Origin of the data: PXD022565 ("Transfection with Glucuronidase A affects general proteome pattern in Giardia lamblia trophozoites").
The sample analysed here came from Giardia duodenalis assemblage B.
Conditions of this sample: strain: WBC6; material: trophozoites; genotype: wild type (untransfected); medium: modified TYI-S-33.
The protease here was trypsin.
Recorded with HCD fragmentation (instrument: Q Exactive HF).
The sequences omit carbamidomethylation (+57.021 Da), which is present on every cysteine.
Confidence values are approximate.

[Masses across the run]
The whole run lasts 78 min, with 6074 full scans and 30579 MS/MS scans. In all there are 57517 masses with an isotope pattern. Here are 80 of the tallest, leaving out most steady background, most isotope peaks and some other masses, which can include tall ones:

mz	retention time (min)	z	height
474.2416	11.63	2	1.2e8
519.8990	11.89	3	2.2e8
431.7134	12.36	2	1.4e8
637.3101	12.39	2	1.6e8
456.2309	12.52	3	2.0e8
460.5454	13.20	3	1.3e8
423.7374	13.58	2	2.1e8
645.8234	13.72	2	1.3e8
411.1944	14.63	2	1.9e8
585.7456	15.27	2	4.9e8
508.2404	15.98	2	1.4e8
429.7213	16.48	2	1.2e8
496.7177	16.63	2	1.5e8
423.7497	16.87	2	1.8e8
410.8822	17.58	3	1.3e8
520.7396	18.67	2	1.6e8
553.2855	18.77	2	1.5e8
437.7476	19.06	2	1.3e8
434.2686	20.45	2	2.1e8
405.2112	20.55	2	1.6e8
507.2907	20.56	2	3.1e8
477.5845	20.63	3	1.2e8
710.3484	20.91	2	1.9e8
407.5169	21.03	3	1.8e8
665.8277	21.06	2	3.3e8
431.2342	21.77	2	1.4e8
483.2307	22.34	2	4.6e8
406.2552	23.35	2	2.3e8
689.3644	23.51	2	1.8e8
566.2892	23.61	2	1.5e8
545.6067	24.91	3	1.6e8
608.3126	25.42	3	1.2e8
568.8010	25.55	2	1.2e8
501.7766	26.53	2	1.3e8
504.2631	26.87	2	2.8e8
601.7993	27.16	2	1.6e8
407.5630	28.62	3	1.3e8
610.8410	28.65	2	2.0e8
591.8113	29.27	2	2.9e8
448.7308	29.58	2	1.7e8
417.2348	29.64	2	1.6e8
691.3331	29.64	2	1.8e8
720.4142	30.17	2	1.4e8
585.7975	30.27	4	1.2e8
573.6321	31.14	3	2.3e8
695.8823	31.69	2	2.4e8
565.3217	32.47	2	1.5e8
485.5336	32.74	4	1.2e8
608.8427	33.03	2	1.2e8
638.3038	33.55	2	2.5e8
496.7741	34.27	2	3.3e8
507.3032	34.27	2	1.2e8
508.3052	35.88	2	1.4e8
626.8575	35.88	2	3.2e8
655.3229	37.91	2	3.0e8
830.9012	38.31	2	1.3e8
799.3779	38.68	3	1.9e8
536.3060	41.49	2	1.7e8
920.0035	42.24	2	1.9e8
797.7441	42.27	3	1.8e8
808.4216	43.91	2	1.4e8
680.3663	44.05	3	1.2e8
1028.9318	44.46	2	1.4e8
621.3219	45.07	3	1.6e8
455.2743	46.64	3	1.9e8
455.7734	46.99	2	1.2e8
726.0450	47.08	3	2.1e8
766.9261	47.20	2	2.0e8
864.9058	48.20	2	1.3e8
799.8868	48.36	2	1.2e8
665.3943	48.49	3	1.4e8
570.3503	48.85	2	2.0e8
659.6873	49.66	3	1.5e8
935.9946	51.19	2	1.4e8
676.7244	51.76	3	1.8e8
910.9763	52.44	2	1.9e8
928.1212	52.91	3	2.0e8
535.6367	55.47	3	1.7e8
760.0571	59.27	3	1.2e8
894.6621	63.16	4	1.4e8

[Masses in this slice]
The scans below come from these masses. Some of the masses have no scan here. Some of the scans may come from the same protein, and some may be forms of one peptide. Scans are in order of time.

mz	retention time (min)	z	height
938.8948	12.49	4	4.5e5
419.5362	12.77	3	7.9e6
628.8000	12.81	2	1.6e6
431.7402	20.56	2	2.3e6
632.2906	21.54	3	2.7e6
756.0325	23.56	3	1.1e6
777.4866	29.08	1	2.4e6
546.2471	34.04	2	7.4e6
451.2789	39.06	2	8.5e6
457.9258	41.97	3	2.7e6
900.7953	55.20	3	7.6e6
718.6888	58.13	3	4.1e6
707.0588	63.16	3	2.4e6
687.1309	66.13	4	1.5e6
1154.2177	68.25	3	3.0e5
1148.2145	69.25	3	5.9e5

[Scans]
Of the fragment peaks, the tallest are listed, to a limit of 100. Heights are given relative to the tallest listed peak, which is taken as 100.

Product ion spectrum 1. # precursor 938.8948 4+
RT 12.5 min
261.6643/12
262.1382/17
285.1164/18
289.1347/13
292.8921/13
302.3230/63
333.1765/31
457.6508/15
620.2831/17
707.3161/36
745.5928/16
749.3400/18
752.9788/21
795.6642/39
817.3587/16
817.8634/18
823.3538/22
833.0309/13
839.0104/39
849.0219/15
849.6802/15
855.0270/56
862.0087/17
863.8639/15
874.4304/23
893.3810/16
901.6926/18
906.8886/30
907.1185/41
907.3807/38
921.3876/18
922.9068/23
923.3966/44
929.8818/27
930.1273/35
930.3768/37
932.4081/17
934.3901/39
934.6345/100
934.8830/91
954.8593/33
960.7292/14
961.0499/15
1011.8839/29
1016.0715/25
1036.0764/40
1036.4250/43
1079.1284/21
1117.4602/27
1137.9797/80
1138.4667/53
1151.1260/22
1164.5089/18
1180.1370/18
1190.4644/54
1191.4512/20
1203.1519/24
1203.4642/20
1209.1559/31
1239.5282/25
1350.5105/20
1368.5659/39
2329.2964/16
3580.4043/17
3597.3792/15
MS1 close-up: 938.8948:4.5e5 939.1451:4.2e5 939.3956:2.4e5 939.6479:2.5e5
Best match: GASSTDKPESDDCKGEEDNPHKESTTQDSASEADK
How sure: highly likely
Labelled peaks:
ion	m/z
y2	262.1382
y3	333.1765
y6	620.2831
y7	707.3161
y12	1239.5282
y13	1368.5659
y15(2+)	817.3587
y17(2+)	922.9068
y21(2+)	1137.9797
y23(3+)	855.0270
y24(3+)	893.3810
y26(3+)	960.7292
y28(3+)	1036.0764
b12	1190.4644
b13	1350.5105
b18(2+)	954.8593
b19(2+)	1011.8839
b21(3+)	752.9788
b22(3+)	795.6642
b28(3+)	1016.0715
y9-H2O	932.4081
y19-NH3(2+)	1036.4250
b4-H2O	285.1164
precursor-H2O(4+)	934.3901
precursor-NH3(4+)	934.6345
y15(2+)+i	817.8634
precursor-NH3(4+)+i	934.8830

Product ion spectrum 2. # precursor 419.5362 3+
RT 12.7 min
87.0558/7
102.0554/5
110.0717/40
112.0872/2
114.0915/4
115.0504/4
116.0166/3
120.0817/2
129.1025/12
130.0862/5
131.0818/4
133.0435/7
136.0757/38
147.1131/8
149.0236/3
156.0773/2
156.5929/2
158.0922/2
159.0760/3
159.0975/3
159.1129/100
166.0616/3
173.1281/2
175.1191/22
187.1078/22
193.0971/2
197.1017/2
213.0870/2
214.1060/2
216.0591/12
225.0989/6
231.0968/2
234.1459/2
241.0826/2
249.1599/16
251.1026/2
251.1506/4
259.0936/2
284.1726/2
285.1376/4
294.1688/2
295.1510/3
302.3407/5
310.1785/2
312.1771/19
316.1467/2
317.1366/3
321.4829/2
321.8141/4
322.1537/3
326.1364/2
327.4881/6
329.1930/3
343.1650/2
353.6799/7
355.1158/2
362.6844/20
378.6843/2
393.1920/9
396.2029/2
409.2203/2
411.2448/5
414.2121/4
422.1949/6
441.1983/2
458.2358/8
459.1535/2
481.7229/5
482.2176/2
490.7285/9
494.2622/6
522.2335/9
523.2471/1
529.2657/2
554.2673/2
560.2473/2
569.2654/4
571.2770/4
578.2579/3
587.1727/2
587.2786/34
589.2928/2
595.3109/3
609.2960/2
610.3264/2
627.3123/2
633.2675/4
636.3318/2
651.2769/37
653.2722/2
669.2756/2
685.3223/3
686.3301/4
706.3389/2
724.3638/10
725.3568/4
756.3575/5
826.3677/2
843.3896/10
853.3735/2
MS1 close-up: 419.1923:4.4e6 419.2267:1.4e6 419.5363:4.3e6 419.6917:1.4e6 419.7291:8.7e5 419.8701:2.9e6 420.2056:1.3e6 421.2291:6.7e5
Best match: YLHSANCVHR
How sure: almost certain
Labelled peaks:
ion	m/z
y1	175.1191
y2	312.1771
y2(2+)	156.5929
y3	411.2448
y4	571.2770
y5	685.3223
y5(2+)	343.1650
y6	756.3575
y6(2+)	378.6843
y7	843.3896
y7(2+)	422.1949
y8(2+)	490.7285
y8(3+)	327.4881
b3	414.2121
b6	686.3301
y1-NH3	158.0922
y2-H2O	294.1688
y2-NH3	295.1510
y7-NH3	826.3677
y8-H2O(2+)	481.7229
y8-NH3(2+)	482.2176
b3-H2O	396.2029
b5-H2O	554.2673
a2	249.1599
internal LHSA	409.2203
Imm-N	87.0558
Imm-H	110.0717
Imm-R-NH3	112.0872
Imm-C(cam)	133.0435
Imm-Y	136.0757

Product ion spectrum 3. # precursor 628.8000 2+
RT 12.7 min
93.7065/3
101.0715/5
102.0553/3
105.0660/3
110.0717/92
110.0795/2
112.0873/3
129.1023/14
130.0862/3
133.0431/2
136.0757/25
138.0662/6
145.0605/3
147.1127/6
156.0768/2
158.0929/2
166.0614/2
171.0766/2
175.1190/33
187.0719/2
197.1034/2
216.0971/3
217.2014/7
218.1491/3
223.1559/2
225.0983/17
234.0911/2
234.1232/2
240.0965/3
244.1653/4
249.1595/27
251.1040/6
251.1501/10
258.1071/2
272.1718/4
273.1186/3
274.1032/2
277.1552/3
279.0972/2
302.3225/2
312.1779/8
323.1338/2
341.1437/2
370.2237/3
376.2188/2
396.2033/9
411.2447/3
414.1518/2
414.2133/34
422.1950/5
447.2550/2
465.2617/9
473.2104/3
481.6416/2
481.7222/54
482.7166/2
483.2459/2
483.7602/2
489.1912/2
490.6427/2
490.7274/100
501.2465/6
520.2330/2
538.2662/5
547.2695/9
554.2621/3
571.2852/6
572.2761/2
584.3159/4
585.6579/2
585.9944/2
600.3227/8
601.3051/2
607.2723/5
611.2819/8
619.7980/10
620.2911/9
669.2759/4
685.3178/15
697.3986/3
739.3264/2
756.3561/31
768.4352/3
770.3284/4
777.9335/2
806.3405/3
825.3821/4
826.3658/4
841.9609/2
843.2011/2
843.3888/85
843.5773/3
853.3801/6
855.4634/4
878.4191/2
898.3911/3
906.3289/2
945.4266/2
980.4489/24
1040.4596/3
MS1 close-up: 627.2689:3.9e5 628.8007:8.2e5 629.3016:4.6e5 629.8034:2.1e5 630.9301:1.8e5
The same neutral mass as scan 2, at another charge and at about the same time. Recurring here: scan 2's y1, y2, y3, y5, y6, y7, y7(2+) and y8(2+).
Best match: YLHSANCVHR
How sure: almost certain
Labelled peaks:
ion	m/z
y1	175.1190
y2	312.1779
y3	411.2447
y5	685.3178
y6	756.3561
y7	843.3888
y7(2+)	422.1950
y8	980.4489
y8(2+)	490.7274
y9(2+)	547.2695
b2	277.1552
b3	414.2133
b4	501.2465
b5	572.2761
b8	945.4266
b8(2+)	473.2104
y1-NH3	158.0929
y6-NH3	739.3264
y7-H2O	825.3821
y7-NH3	826.3658
y8-H2O(2+)	481.7222
y9-H2O(2+)	538.2662
b3-H2O	396.2033
a2	249.1595
precursor-H2O(2+)	619.7980
precursor-NH3(2+)	620.2911
internal HS-CO	197.1034
internal LH-CO	223.1559
internal HS	225.0983
internal LH	251.1501
internal SAN	273.1186
Imm-H	110.0717
Imm-R-NH3	112.0873
Imm-C(cam)	133.0431
Imm-Y	136.0757

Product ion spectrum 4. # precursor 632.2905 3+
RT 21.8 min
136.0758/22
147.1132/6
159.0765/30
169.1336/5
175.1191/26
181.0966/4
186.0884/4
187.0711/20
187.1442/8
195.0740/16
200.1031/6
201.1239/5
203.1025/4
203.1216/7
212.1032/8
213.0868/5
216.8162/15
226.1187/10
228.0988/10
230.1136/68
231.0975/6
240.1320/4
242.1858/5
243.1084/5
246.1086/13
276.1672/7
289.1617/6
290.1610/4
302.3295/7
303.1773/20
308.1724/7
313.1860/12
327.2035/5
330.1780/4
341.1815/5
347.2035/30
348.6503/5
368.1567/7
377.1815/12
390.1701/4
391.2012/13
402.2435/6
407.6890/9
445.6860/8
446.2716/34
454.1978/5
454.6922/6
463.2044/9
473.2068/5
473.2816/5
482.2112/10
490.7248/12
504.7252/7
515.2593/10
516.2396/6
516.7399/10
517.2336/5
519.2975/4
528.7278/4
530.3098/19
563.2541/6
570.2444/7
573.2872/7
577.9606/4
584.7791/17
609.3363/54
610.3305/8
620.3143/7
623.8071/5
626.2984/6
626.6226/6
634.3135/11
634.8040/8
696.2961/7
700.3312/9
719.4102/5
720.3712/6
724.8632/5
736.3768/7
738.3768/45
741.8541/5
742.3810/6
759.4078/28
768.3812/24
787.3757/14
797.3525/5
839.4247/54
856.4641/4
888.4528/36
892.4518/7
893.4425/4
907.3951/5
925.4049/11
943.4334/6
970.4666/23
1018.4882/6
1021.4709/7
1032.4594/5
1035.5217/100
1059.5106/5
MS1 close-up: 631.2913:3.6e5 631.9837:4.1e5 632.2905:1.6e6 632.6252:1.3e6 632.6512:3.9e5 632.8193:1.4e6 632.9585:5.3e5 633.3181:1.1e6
Best match: DAEKHDTQMTEYVATR
How sure: almost certain
Labelled peaks:
ion	m/z
y1	175.1191
y2	276.1672
y3	347.2035
y4	446.2716
y5	609.3363
y6	738.3768
y7	839.4247
y8	970.4666
b2	187.0711
b6	696.2961
b6(2+)	348.6503
b8	925.4049
b8(2+)	463.2044
b9(2+)	528.7278
y3-NH3	330.1780
y6-H2O	720.3712
b5-H2O	563.2541
b7-H2O(2+)	390.1701
b8-H2O	907.3951
b8-H2O(2+)	454.1978
b8-NH3(2+)	454.6922
b10-H2O(2+)	570.2444
a2	159.0765
precursor-NH3(3+)	626.6226
Imm-Y	136.0758
Likely co-fragmented peptide: TQFEQTGALNR [z=2] - b2 230.1136, y2 289.1617, b3 377.1815, y3 402.2435, y4 473.2816, y7 759.4078, y8 888.4528, y9 1035.5217

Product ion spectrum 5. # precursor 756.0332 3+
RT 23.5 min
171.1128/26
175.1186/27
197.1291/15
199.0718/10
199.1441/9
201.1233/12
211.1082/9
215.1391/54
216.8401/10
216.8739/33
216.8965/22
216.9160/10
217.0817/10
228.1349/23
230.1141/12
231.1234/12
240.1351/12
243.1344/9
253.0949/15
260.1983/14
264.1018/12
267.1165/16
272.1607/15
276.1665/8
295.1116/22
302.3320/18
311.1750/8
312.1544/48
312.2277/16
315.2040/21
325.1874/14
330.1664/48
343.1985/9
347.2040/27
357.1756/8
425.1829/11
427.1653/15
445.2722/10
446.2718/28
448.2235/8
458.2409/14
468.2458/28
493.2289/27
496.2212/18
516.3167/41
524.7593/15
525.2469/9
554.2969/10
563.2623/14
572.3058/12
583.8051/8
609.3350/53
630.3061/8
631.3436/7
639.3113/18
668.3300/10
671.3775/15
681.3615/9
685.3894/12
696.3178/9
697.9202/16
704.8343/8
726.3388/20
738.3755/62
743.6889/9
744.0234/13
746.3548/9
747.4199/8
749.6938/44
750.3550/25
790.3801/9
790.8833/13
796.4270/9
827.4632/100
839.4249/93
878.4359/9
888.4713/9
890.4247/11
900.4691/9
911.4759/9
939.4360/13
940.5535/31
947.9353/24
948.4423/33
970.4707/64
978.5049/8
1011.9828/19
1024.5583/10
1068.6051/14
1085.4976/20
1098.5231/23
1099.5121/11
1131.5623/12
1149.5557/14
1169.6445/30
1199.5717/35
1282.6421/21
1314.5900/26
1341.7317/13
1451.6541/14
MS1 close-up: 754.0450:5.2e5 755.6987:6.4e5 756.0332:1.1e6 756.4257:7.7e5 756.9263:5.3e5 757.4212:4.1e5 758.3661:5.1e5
Best match: ELKDAEKHDTQMTEYVATR with an M+1 precursor
How sure: almost certain
Labelled peaks:
ion	m/z
y1	175.1186
y2	276.1665
y3	347.2040
y4	446.2718
y5	609.3350
y6	738.3755
y7	839.4249
y8	970.4707
y9	1098.5231
y10	1199.5717
y11	1314.5900
y12	1451.6541
y12(2+)	726.3388
y13(2+)	790.3801
y15(2+)	890.4247
y16(2+)	947.9353
y17(2+)	1011.9828
b2	243.1344
b4-H2O	468.2458
b6-H2O	668.3300
b7-H2O	796.4270
b9-H2O(2+)	524.7593
b9-NH3(2+)	525.2469
b10-H2O	1149.5557
b11-H2O(2+)	639.3113
b12-H2O(2+)	704.8343
a2	215.1391
precursor-H2O(3+)	749.6938
internal VAT	272.1607
internal TEYV	493.2289
y13(2+)+i	790.8833
y16(2+)+i	948.4423

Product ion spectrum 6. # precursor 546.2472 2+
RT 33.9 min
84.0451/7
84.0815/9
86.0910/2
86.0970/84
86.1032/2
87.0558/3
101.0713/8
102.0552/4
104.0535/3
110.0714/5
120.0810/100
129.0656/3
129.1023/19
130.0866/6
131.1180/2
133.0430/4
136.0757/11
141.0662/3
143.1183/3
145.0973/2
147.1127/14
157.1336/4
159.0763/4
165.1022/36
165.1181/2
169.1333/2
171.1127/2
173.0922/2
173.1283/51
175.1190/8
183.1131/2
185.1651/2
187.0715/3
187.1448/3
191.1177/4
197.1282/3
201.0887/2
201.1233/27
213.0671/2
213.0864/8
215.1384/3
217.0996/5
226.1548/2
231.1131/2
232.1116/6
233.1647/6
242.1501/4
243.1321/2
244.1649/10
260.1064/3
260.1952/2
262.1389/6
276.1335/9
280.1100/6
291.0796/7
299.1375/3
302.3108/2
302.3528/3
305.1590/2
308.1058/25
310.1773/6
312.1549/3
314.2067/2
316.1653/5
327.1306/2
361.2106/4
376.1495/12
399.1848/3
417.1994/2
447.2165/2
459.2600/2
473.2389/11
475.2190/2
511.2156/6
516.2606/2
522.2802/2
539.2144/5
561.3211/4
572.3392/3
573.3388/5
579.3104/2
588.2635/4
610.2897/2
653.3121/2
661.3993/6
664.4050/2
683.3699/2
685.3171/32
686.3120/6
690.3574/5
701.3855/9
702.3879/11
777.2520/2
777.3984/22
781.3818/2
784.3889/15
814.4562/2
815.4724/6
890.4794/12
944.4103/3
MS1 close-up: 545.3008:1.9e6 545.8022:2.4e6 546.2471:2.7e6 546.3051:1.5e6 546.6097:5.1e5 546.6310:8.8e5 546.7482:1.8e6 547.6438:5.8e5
Best match: FCVPDYYK
How sure: almost certain
Labelled peaks:
ion	m/z
y1	147.1127
y2	310.1773
y3	473.2389
y4	588.2635
y5	685.3171
y6	784.3889
y7	944.4103
b2	308.1058
y1-H2O	129.1023
y1-NH3	130.0866
a2	280.1100
internal VPD	312.1549
internal PDY	376.1495
internal VPDY	475.2190
internal PDYY	539.2144
Imm-K-NH3	84.0815
Imm-F	120.0810
Imm-C(cam)	133.0430
Imm-Y	136.0757

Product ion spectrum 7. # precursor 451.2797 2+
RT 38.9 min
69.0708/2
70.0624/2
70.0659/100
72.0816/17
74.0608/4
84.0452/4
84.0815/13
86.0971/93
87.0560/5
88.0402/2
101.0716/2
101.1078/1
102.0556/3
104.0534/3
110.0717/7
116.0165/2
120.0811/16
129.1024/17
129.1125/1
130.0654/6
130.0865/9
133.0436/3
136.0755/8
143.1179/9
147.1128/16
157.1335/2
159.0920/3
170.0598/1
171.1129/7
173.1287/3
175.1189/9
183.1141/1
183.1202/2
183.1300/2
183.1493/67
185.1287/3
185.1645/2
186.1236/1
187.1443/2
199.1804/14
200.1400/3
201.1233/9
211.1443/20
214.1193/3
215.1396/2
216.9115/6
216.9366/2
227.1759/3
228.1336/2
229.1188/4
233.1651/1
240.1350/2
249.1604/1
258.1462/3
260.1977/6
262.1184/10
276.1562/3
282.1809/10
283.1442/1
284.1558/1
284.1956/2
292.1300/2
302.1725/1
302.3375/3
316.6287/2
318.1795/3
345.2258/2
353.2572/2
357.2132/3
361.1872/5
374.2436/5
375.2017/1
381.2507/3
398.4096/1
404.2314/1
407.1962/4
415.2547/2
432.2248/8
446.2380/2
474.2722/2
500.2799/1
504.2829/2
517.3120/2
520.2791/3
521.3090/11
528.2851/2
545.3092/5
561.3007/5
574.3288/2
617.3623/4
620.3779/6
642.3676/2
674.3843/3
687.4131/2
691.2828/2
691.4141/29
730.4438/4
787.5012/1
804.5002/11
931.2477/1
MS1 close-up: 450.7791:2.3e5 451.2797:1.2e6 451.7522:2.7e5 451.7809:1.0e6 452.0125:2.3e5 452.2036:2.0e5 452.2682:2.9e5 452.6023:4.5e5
Best match: PLAVFNIK
How sure: almost certain
Labelled peaks:
ion	m/z
y1	147.1128
y2	260.1977
y3	374.2436
y4	521.3090
y5	620.3779
y6	691.4141
y7	804.5002
b2	211.1443
b3	282.1809
b4	381.2507
b6	642.3676
y1-H2O	129.1024
y1-NH3	130.0865
y3-NH3	357.2132
y4-NH3	504.2829
y6-NH3	674.3843
a2	183.1493
a4	353.2572
internal AV-CO	143.1179
internal LA-CO	157.1335
internal AV	171.1129
internal LA	185.1287
internal NI-CO	200.1400
internal NI	228.1336
internal FN	262.1184
internal LAV	284.1956
internal AVF	318.1795
internal VFN	361.1872
internal FNI	375.2017
internal AVFN	432.2248
internal VFNI	474.2722
Imm-P	70.0659
Imm-V	72.0816
Imm-K-NH3	84.0815
Imm-L/I	86.0971
Imm-N	87.0560
Imm-K	101.1078
Imm-F	120.0811

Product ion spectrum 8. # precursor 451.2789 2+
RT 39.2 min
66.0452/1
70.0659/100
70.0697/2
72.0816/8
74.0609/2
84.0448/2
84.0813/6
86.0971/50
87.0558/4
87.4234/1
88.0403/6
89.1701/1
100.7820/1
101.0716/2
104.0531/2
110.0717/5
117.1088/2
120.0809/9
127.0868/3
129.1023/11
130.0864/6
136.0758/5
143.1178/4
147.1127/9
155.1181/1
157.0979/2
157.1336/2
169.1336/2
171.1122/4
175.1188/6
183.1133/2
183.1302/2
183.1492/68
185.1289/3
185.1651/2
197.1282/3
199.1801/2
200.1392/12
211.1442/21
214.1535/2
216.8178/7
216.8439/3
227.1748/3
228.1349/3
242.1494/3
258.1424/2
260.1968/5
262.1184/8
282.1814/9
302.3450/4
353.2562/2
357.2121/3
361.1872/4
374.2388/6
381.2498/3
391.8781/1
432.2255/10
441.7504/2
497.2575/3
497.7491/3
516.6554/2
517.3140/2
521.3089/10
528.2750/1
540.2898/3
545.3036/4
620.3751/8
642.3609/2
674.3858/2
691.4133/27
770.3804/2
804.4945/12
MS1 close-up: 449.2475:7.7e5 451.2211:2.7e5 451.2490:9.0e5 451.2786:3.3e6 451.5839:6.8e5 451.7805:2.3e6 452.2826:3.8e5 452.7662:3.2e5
The same precursor as scan 7 and at about the same time. Shared peaks include that scan's b6, y1, y2, y3, y4, y5, y6 and y7.
Best match: PLAVFNIK
How sure: almost certain
Labelled peaks:
ion	m/z
y1	147.1127
y2	260.1968
y3	374.2388
y4	521.3089
y5	620.3751
y6	691.4133
y7	804.4945
b2	211.1442
b3	282.1814
b4	381.2498
b6	642.3609
y1-H2O	129.1023
y1-NH3	130.0864
y3-NH3	357.2121
y6-NH3	674.3858
a2	183.1492
a4	353.2562
internal AV-CO	143.1178
internal LA-CO	157.1336
internal AV	171.1122
internal LA	185.1289
internal NI-CO	200.1392
internal NI	228.1349
internal FN	262.1184
internal VFN	361.1872
internal AVFN	432.2255
Imm-P	70.0659
Imm-V	72.0816
Imm-K-NH3	84.0813
Imm-L/I	86.0971
Imm-N	87.0558
Imm-F	120.0809

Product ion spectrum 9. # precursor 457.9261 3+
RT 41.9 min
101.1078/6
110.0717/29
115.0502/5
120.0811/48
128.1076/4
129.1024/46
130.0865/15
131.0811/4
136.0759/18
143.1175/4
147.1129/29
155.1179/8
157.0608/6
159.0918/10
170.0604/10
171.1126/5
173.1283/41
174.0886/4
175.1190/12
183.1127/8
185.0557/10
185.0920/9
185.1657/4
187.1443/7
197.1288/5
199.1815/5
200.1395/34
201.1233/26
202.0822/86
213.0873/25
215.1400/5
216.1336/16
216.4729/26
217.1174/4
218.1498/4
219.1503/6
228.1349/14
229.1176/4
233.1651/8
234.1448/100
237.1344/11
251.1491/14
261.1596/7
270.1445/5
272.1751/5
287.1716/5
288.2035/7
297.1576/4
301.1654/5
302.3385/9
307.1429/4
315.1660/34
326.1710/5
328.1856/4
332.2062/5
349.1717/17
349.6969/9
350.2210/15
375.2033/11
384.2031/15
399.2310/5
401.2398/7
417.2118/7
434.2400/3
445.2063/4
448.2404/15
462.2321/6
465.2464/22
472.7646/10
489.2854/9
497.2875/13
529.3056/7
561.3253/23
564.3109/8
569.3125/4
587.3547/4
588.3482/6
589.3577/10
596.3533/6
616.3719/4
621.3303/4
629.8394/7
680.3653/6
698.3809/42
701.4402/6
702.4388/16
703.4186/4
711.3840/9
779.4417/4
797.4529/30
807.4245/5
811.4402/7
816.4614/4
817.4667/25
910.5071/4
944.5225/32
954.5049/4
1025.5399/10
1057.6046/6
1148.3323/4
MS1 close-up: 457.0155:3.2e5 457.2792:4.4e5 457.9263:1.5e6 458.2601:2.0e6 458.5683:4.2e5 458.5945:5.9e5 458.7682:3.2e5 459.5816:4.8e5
Best match: ISNLFVHLVDSK
How sure: almost certain
Labelled peaks:
ion	m/z
y1	147.1129
y2	234.1448
y3	349.1717
y4	448.2404
y5	561.3253
y6	698.3809
y6(2+)	349.6969
y7	797.4529
y7(2+)	399.2310
y8	944.5225
y8(2+)	472.7646
y9	1057.6046
y9(2+)	529.3056
y11(2+)	629.8394
b2	201.1233
b3	315.1660
b7	811.4402
y1-H2O	129.1024
y1-NH3	130.0865
y2-H2O	216.1336
y2-NH3	217.1174
y7-H2O	779.4417
y11-NH3(2+)	621.3303
b2-H2O	183.1127
b3-H2O	297.1576
a2	173.1283
a3	287.1716
internal SN-CO	174.0886
internal NL-CO	200.1395
internal SN	202.0822
internal NL	228.1349
internal LF-CO	233.1651
internal VH	237.1344
internal HL	251.1491
internal LF	261.1596
internal LVD	328.1856
internal VHL	350.2210
internal NLF	375.2033
internal FVH	384.2031
internal SNLF	462.2321
internal HLVD	465.2464
internal LFVH	497.2875
Imm-K	101.1078
Imm-H	110.0717
Imm-F	120.0811

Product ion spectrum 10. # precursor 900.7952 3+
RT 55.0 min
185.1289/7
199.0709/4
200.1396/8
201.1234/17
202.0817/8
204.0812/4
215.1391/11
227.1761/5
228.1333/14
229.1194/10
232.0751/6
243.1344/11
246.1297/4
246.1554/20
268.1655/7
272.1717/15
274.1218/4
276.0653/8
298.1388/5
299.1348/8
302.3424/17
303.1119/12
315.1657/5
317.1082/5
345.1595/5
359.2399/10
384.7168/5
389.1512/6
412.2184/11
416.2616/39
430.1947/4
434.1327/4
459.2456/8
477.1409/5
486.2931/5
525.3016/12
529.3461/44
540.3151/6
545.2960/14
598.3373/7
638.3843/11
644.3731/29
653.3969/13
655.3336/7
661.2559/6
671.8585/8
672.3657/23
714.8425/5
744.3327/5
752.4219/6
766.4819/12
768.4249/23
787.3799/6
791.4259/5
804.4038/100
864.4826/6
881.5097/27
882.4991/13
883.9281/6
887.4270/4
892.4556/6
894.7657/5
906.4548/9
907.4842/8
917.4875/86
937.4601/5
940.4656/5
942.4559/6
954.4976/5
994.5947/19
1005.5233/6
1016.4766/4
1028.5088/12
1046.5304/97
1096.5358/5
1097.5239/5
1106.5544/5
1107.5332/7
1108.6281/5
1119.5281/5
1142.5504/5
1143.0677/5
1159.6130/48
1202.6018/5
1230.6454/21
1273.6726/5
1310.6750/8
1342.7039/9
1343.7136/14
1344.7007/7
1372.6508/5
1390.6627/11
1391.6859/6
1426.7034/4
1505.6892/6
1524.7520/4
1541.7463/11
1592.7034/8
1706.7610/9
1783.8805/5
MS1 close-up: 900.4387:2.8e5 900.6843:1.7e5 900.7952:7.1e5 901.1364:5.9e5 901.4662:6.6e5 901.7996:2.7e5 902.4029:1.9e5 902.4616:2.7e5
Best match: DLKPSNLLLNSDCALEICDLGLAR
How sure: almost certain
Labelled peaks:
ion	m/z
y2	246.1554
y3	359.2399
y4	416.2616
y5	529.3461
y6	644.3731
y7	804.4038
y8	917.4875
y8(2+)	459.2456
y9	1046.5304
y10	1159.6130
y11	1230.6454
y12	1390.6627
y13	1505.6892
y15	1706.7610
b2	229.1194
b6	655.3336
b7	768.4249
b7(2+)	384.7168
b8	881.5097
b9	994.5947
b10	1108.6281
b11(2+)	598.3373
b12	1310.6750
b14	1541.7463
b16	1783.8805
b16(2+)	892.4556
b20(2+)	1143.0677
y7-NH3	787.3799
y9-H2O	1028.5088
y12-H2O	1372.6508
b8-NH3	864.4826
b14-NH3	1524.7520
b16-NH3(2+)	883.9281
b17-NH3(2+)	940.4656
a2	201.1234
internal AL	185.1289
internal NL-CO	200.1396
internal SN	202.0817
internal CA-CO	204.0812
internal LE-CO	215.1391
internal LL	227.1761
internal NL	228.1333
internal CA	232.0751
internal LE	243.1344
internal IC	274.1218
internal DC	276.0653
internal PSN	299.1348
internal SNL	315.1657
internal NSD	317.1082
internal CAL	345.1595
internal ICD	389.1512
internal PSNL	412.2184
internal LNSD	430.1947
internal SDCA	434.1327
internal NSDC	477.1409
internal PSNLL	525.3016
internal PSNLLL	638.3843

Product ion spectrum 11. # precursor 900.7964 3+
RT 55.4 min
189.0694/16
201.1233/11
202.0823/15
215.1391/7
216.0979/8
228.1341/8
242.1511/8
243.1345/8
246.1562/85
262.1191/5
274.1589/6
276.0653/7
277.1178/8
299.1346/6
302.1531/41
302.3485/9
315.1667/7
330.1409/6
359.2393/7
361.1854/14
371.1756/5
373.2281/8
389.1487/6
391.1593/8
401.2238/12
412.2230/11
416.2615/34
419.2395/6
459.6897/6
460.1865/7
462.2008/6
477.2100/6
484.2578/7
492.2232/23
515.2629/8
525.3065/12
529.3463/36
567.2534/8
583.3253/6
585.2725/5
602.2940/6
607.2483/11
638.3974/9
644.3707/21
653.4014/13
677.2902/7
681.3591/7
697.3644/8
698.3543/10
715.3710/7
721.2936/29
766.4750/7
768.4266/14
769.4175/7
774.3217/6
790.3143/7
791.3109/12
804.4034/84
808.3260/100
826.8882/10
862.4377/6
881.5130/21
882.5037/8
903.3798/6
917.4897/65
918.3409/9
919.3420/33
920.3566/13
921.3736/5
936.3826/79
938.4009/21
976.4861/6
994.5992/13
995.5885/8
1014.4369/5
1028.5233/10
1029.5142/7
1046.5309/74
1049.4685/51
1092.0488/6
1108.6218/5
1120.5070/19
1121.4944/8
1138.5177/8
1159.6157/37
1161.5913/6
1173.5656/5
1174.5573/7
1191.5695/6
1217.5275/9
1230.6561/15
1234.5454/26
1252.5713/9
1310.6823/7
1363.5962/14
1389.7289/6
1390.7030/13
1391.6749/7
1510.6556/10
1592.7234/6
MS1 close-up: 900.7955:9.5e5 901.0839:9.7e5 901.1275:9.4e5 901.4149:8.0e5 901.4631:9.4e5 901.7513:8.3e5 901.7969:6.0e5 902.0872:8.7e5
The same precursor as scan 10 and at about the same time. The peaks in common include scan 10's y4, y5, y6, y7, y8, y9, y10 and y11.
Best match: DLKPSNLLLNSDCALEICDLGLAR
How sure: almost certain
Labelled peaks:
ion	m/z
y2	246.1562
y3	359.2393
y4	416.2615
y5	529.3463
y6	644.3707
y7	804.4034
y8	917.4897
y9	1046.5309
y10	1159.6157
y11	1230.6561
y12	1390.7030
y14	1592.7234
b7	768.4266
b8	881.5130
b9	994.5992
b10	1108.6218
b12	1310.6823
y9-H2O	1028.5233
y9-NH3	1029.5142
y9-NH3(2+)	515.2629
a2	201.1233
internal GLA	242.1511
internal PSN	299.1346
internal SNL	315.1667
internal ICD	389.1487
internal DCAL	460.1865
internal PSNLL	525.3065
Likely co-fragmented peptide: MGIVNSIFNSQFENALQSNDMDAR [z=3] - b2 189.0694, b3 302.1531, y3 361.1854, b4 401.2238, y4 492.2232, b6 602.2940, y5 607.2483, y6 721.2936, y7 808.3260, y8 936.3826, y9 1049.4685, y10 1120.5070, y11 1234.5454, y12 1363.5962, y13 1510.6556

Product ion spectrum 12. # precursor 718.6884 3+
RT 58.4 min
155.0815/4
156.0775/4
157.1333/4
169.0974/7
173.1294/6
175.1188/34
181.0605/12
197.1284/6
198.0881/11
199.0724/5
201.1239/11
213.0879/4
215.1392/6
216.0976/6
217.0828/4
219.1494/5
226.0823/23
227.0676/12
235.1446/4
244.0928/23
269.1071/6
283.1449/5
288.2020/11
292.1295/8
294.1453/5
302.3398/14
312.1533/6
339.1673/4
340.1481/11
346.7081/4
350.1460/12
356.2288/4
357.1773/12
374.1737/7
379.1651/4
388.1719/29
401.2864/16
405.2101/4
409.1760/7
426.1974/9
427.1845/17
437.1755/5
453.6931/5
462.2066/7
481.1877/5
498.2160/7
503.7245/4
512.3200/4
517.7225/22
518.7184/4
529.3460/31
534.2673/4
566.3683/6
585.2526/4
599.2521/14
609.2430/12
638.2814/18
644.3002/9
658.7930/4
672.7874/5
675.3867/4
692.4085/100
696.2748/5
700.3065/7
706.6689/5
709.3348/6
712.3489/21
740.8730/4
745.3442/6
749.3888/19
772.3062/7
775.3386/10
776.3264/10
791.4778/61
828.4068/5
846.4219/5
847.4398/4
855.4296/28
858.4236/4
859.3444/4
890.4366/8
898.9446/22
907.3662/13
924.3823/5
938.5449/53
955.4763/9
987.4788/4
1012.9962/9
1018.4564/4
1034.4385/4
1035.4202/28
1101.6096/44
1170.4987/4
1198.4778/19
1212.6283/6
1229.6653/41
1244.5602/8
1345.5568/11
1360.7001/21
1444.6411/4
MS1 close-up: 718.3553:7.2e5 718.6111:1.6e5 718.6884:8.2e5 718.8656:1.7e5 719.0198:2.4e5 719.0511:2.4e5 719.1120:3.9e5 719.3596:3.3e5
Best match: QDLSPDHMQYFVYQLLR with an M+1 precursor
How sure: almost certain
Labelled peaks:
ion	m/z
y1	175.1188
y2	288.2020
y3	401.2864
y4	529.3460
y5	692.4085
y5(2+)	346.7081
y6	791.4778
y7	938.5449
y8	1101.6096
y9	1229.6653
y10	1360.7001
y11(2+)	749.3888
y13(2+)	855.4296
y14(2+)	898.9446
y15(2+)	955.4763
y16(2+)	1012.9962
b2	244.0928
b3	357.1773
b8	924.3823
y4-NH3	512.3200
y5-NH3	675.3867
y11-NH3(2+)	740.8730
y13-H2O(2+)	846.4219
y14-NH3(2+)	890.4366
b2-H2O	226.0823
b2-NH3	227.0676
b3-H2O	339.1673
b3-NH3	340.1481
b4-H2O	426.1974
b4-NH3	427.1845
b6-H2O	638.2814
b7-H2O	775.3386
b7-NH3	776.3264
b7-H2O(2+)	388.1719
b8-NH3	907.3662
b8-H2O(2+)	453.6931
b9-H2O	1034.4385
b9-NH3	1035.4202
b9-H2O(2+)	517.7225
b10-NH3	1198.4778
b10-H2O(2+)	599.2521
b11-NH3	1345.5568
b11-H2O(2+)	672.7874
a2	216.0976
precursor-H2O(3+)	712.3489
internal LS-CO	173.1294
internal LS	201.1239
internal PD	213.0879
internal HM	269.1071
internal QY	292.1295
internal PDH	350.1460
internal YQL	405.2101
internal SPDH	437.1755
internal PDHM	481.1877
internal PDHMQ	609.2430
internal PDHMQY	772.3062

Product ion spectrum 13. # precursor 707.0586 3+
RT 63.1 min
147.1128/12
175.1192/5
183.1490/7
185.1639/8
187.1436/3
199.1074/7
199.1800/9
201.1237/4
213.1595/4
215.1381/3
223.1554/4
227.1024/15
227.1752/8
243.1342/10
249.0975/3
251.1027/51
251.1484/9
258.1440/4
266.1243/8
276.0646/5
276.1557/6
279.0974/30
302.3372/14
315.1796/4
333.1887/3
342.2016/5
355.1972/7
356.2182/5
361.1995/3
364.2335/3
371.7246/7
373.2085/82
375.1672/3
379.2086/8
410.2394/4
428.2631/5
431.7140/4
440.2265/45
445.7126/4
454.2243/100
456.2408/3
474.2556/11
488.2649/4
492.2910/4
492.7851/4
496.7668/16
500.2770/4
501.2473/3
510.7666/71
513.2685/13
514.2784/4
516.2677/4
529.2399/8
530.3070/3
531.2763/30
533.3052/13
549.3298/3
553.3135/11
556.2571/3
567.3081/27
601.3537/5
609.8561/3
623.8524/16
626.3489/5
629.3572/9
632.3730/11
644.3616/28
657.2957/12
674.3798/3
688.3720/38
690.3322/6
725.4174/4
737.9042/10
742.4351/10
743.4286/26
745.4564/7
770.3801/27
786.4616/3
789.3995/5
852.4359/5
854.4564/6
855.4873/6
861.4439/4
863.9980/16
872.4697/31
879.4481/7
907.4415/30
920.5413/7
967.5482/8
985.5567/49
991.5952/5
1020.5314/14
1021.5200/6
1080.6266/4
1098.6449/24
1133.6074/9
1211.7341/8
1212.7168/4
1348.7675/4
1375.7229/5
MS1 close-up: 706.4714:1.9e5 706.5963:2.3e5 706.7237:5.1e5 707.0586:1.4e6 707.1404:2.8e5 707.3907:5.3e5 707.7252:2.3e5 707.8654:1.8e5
Best match: DYIHQLHLILEVLGTPEK with an M+1 precursor
How sure: almost certain
Labelled peaks:
ion	m/z
y1	147.1128
y2	276.1557
y3	373.2085
y4	474.2556
y5	531.2763
y6	644.3616
y7	743.4286
y8	872.4697
y9	985.5567
y10	1098.6449
y11	1211.7341
y15(2+)	863.9980
y16(2+)	920.5413
b2	279.0974
b4	529.2399
b5	657.2957
b6	770.3801
b7	907.4415
b7(2+)	454.2243
b8	1020.5314
b8(2+)	510.7666
b9	1133.6074
b9(2+)	567.3081
b10(2+)	623.8524
b11	1375.7229
b11(2+)	688.3720
b12(2+)	737.9042
y2-H2O	258.1440
y3-H2O	355.1972
y4-H2O	456.2408
y5-H2O	513.2685
y6-H2O	626.3489
y7-H2O	725.4174
y8-H2O	854.4564
y9-H2O	967.5482
y10-H2O	1080.6266
y14-H2O(2+)	786.4616
y15-NH3(2+)	855.4873
b7-NH3(2+)	445.7126
a2	251.1027
a4	501.2473
a7	879.4481
internal VL-CO	185.1639
internal TP	199.1074
internal LI-CO	199.1800
internal VL	213.1595
internal LE-CO	215.1381
internal IH-CO	223.1554
internal PE	227.1024
internal LI	227.1752
internal LE	243.1342
internal IH	251.1484
internal HQ	266.1243
internal LEV	342.2016
internal ILE	356.2182
internal LHL	364.2335
internal IHQ	379.2086
internal IHQL	492.2910
internal HQLH	516.2677

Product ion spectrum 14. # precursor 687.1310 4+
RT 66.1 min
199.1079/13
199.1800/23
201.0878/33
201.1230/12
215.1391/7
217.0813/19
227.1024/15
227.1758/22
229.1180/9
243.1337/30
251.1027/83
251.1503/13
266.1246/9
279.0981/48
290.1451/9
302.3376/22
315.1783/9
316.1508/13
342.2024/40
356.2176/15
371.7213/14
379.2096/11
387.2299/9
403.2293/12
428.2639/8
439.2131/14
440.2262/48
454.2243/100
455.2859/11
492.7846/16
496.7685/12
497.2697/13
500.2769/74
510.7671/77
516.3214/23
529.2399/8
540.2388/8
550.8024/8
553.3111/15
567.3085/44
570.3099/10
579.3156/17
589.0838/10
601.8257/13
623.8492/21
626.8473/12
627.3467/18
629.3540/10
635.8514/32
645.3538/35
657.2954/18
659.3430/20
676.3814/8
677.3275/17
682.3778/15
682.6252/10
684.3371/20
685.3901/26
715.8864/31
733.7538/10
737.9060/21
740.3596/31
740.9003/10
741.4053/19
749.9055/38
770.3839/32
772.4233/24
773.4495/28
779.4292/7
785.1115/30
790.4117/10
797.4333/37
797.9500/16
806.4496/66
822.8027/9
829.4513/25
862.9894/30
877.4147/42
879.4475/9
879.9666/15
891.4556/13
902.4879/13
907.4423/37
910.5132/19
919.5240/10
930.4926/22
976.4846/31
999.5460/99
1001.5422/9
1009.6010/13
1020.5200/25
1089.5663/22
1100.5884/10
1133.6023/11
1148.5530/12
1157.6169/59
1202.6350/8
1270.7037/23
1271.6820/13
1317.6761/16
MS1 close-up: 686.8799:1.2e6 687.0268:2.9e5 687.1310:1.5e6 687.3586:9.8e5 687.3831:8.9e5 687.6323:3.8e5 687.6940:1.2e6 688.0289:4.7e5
Best match: DYIHQLHLILEVLGTPEKELLDR with an M+1 precursor
How sure: almost certain
Labelled peaks:
ion	m/z
y2	290.1451
y3	403.2293
y4	516.3214
y5	645.3538
y6	773.4495
y6(2+)	387.2299
y7	902.4879
y8	999.5460
y8(2+)	500.2769
y9	1100.5884
y9(2+)	550.8024
y10	1157.6169
y10(2+)	579.3156
y11	1270.7037
y11(2+)	635.8514
y12(2+)	685.3901
y13(2+)	749.9055
y14(2+)	806.4496
y15(2+)	862.9894
y16(2+)	919.5240
y20(3+)	785.1115
y20(4+)	589.0838
y21(3+)	822.8027
b2	279.0981
b4	529.2399
b5	657.2954
b6	770.3839
b7	907.4423
b7(2+)	454.2243
b8	1020.5200
b8(2+)	510.7671
b9	1133.6023
b9(2+)	567.3085
b10(2+)	623.8492
b12(2+)	737.9060
y5-H2O	627.3467
y10-H2O(2+)	570.3099
y11-H2O(2+)	626.8473
y12-H2O(2+)	676.3814
y13-H2O(2+)	740.9003
y13-NH3(2+)	741.4053
y14-H2O(2+)	797.4333
y14-NH3(2+)	797.9500
y16-H2O(2+)	910.5132
a2	251.1027
a7	879.4475
precursor-H2O(4+)	682.3778
precursor-NH3(4+)	682.6252
internal TP	199.1079
internal LI-CO	199.1800
internal EV-CO	201.1230
internal LE-CO	215.1391
internal PE	227.1024
internal LI	227.1758
internal EV	229.1180
internal LE	243.1337
internal IH	251.1503
internal HQ	266.1246
internal LEV	342.2024
internal ILE	356.2176
internal IHQ	379.2096
internal ILEV	455.2859

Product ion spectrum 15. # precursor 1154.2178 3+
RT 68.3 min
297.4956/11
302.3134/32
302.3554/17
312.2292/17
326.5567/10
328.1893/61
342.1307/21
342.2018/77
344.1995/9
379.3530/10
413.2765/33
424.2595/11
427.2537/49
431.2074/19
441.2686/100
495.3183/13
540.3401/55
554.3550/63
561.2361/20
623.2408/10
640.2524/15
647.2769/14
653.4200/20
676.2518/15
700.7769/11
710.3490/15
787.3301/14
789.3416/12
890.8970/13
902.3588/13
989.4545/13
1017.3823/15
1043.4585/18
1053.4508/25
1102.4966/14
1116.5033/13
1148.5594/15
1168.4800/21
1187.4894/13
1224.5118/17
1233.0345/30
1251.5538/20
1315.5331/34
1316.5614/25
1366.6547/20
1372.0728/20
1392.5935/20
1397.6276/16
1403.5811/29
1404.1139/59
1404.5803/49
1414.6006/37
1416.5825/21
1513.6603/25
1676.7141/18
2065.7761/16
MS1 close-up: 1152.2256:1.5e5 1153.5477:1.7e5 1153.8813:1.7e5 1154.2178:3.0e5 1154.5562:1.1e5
Best match: LLDVLVPEDPSNFDDLYVVFDFMQTDM[Oxidation]HK with an M+2 precursor
How sure: highly likely
Labelled peaks:
ion	m/z
y3	431.2074
y5	647.2769
y8	1053.4508
y9	1168.4800
y10	1315.5331
y11	1414.6006
y12	1513.6603
y13	1676.7141
y20(2+)	1233.0345
y23(2+)	1403.5811
b3	342.2018
b4	441.2686
b5	554.3550
b6	653.4200
y20-NH3(2+)	1224.5118
a4	413.2765
internal DVLV	427.2537
internal PEDPSN	640.2524
internal PSNFDD	676.2518

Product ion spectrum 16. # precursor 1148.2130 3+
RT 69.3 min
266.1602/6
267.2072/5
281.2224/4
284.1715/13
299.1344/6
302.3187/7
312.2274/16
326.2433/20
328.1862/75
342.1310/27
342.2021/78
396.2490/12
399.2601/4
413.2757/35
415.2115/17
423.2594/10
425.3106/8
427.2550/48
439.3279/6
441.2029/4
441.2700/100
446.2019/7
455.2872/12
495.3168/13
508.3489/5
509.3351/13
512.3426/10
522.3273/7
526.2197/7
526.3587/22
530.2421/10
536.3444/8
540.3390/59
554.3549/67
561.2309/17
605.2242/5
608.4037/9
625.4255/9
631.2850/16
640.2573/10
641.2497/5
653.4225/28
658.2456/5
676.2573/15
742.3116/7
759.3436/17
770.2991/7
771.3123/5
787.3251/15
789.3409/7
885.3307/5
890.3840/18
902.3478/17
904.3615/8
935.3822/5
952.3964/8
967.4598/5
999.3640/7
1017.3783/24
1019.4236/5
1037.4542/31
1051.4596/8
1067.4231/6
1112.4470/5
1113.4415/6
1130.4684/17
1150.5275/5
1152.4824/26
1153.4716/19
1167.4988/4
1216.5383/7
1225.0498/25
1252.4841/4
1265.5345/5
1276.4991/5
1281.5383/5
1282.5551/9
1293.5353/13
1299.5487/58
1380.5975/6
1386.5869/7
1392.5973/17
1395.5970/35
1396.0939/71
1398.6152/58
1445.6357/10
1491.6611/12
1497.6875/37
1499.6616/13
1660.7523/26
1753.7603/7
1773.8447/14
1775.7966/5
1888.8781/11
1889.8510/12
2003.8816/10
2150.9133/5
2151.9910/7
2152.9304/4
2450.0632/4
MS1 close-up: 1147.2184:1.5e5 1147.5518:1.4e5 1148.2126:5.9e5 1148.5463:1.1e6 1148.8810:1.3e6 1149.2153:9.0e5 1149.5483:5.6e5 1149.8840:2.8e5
Best match: LLDVLVPEDPSNFDDLYVVFDFMQTDMHK
How sure: almost certain
Labelled peaks:
ion	m/z
y2	284.1715
y3	415.2115
y4	530.2421
y5	631.2850
y6	759.3436
y7	890.3840
y8	1037.4542
y9	1152.4824
y10	1299.5487
y11	1398.6152
y12	1497.6875
y13	1660.7523
y14	1773.8447
y15	1888.8781
y16	2003.8816
y20(2+)	1225.0498
y21(2+)	1282.5551
y23(2+)	1395.5970
b3	342.2021
b4	441.2700
b5	554.3549
b6	653.4225
y2-H2O	266.1602
y6-NH3	742.3116
y10-H2O	1281.5383
y11-H2O	1380.5975
y20-NH3(2+)	1216.5383
y23-H2O(2+)	1386.5869
b4-H2O	423.2594
b5-H2O	536.3444
a4	413.2757
a5	526.3587
a6	625.4255
internal PSN	299.1344
internal VLV	312.2274
internal LDV	328.1862
internal PED	342.1310
internal DVLV	427.2550
internal PSNF	446.2019
internal PSNFD	561.2309
internal PEDPSN	640.2573
internal PSNFDD	676.2573
y23(2+)+i	1396.0939

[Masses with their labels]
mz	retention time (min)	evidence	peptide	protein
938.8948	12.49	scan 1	GASSTDKPESDDCKGEEDNPHKESTTQDSASEADK	-
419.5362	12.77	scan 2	YLHSANCVHR	Mitogen-activated protein kinase (A0A132NX52)
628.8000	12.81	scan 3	YLHSANCVHR	Mitogen-activated protein kinase (A0A132NX52)
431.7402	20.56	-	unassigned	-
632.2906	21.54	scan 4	DAEKHDTQMTEYVATR	Mitogen-activated protein kinase (A0A132NX52)
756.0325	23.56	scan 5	ELKDAEKHDTQMTEYVATR with an M+1 precursor	Mitogen-activated protein kinase (A0A132NX52)
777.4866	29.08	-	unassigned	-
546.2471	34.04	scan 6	FCVPDYYK	Mitogen-activated protein kinase (A0A132NX52)
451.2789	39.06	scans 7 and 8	PLAVFNIK	Mitogen-activated protein kinase (A0A132NX52)
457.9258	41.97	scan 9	ISNLFVHLVDSK	Mitogen-activated protein kinase (A0A132NX52)
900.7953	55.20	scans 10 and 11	DLKPSNLLLNSDCALEICDLGLAR	Mitogen-activated protein kinase (A0A132NX52)
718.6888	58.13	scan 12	QDLSPDHMQYFVYQLLR with an M+1 precursor	Mitogen-activated protein kinase (A0A132NX52)
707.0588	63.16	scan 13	DYIHQLHLILEVLGTPEK with an M+1 precursor	Mitogen-activated protein kinase (A0A132NX52)
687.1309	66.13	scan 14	DYIHQLHLILEVLGTPEKELLDR with an M+1 precursor	Mitogen-activated protein kinase (A0A132NX52)
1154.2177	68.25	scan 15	LLDVLVPEDPSNFDDLYVVFDFMQTDM[Oxidation]HK with an M+2 precursor	Mitogen-activated protein kinase (A0A132NX52)
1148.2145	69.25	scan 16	LLDVLVPEDPSNFDDLYVVFDFMQTDMHK	Mitogen-activated protein kinase (A0A132NX52)

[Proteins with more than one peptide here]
- Scans 2, 3, 4, 5, 6, 7, 8, 9, 10, 11, 12, 13, 14, 15 and 16: 11 peptides of Mitogen-activated protein kinase (QR46_1372, A0A132NX52). These scans cover residues 36-43, 47-54, 84-95, 115-143, 149-165, 169-202, 213-231 and 272-294 of its 419 residues.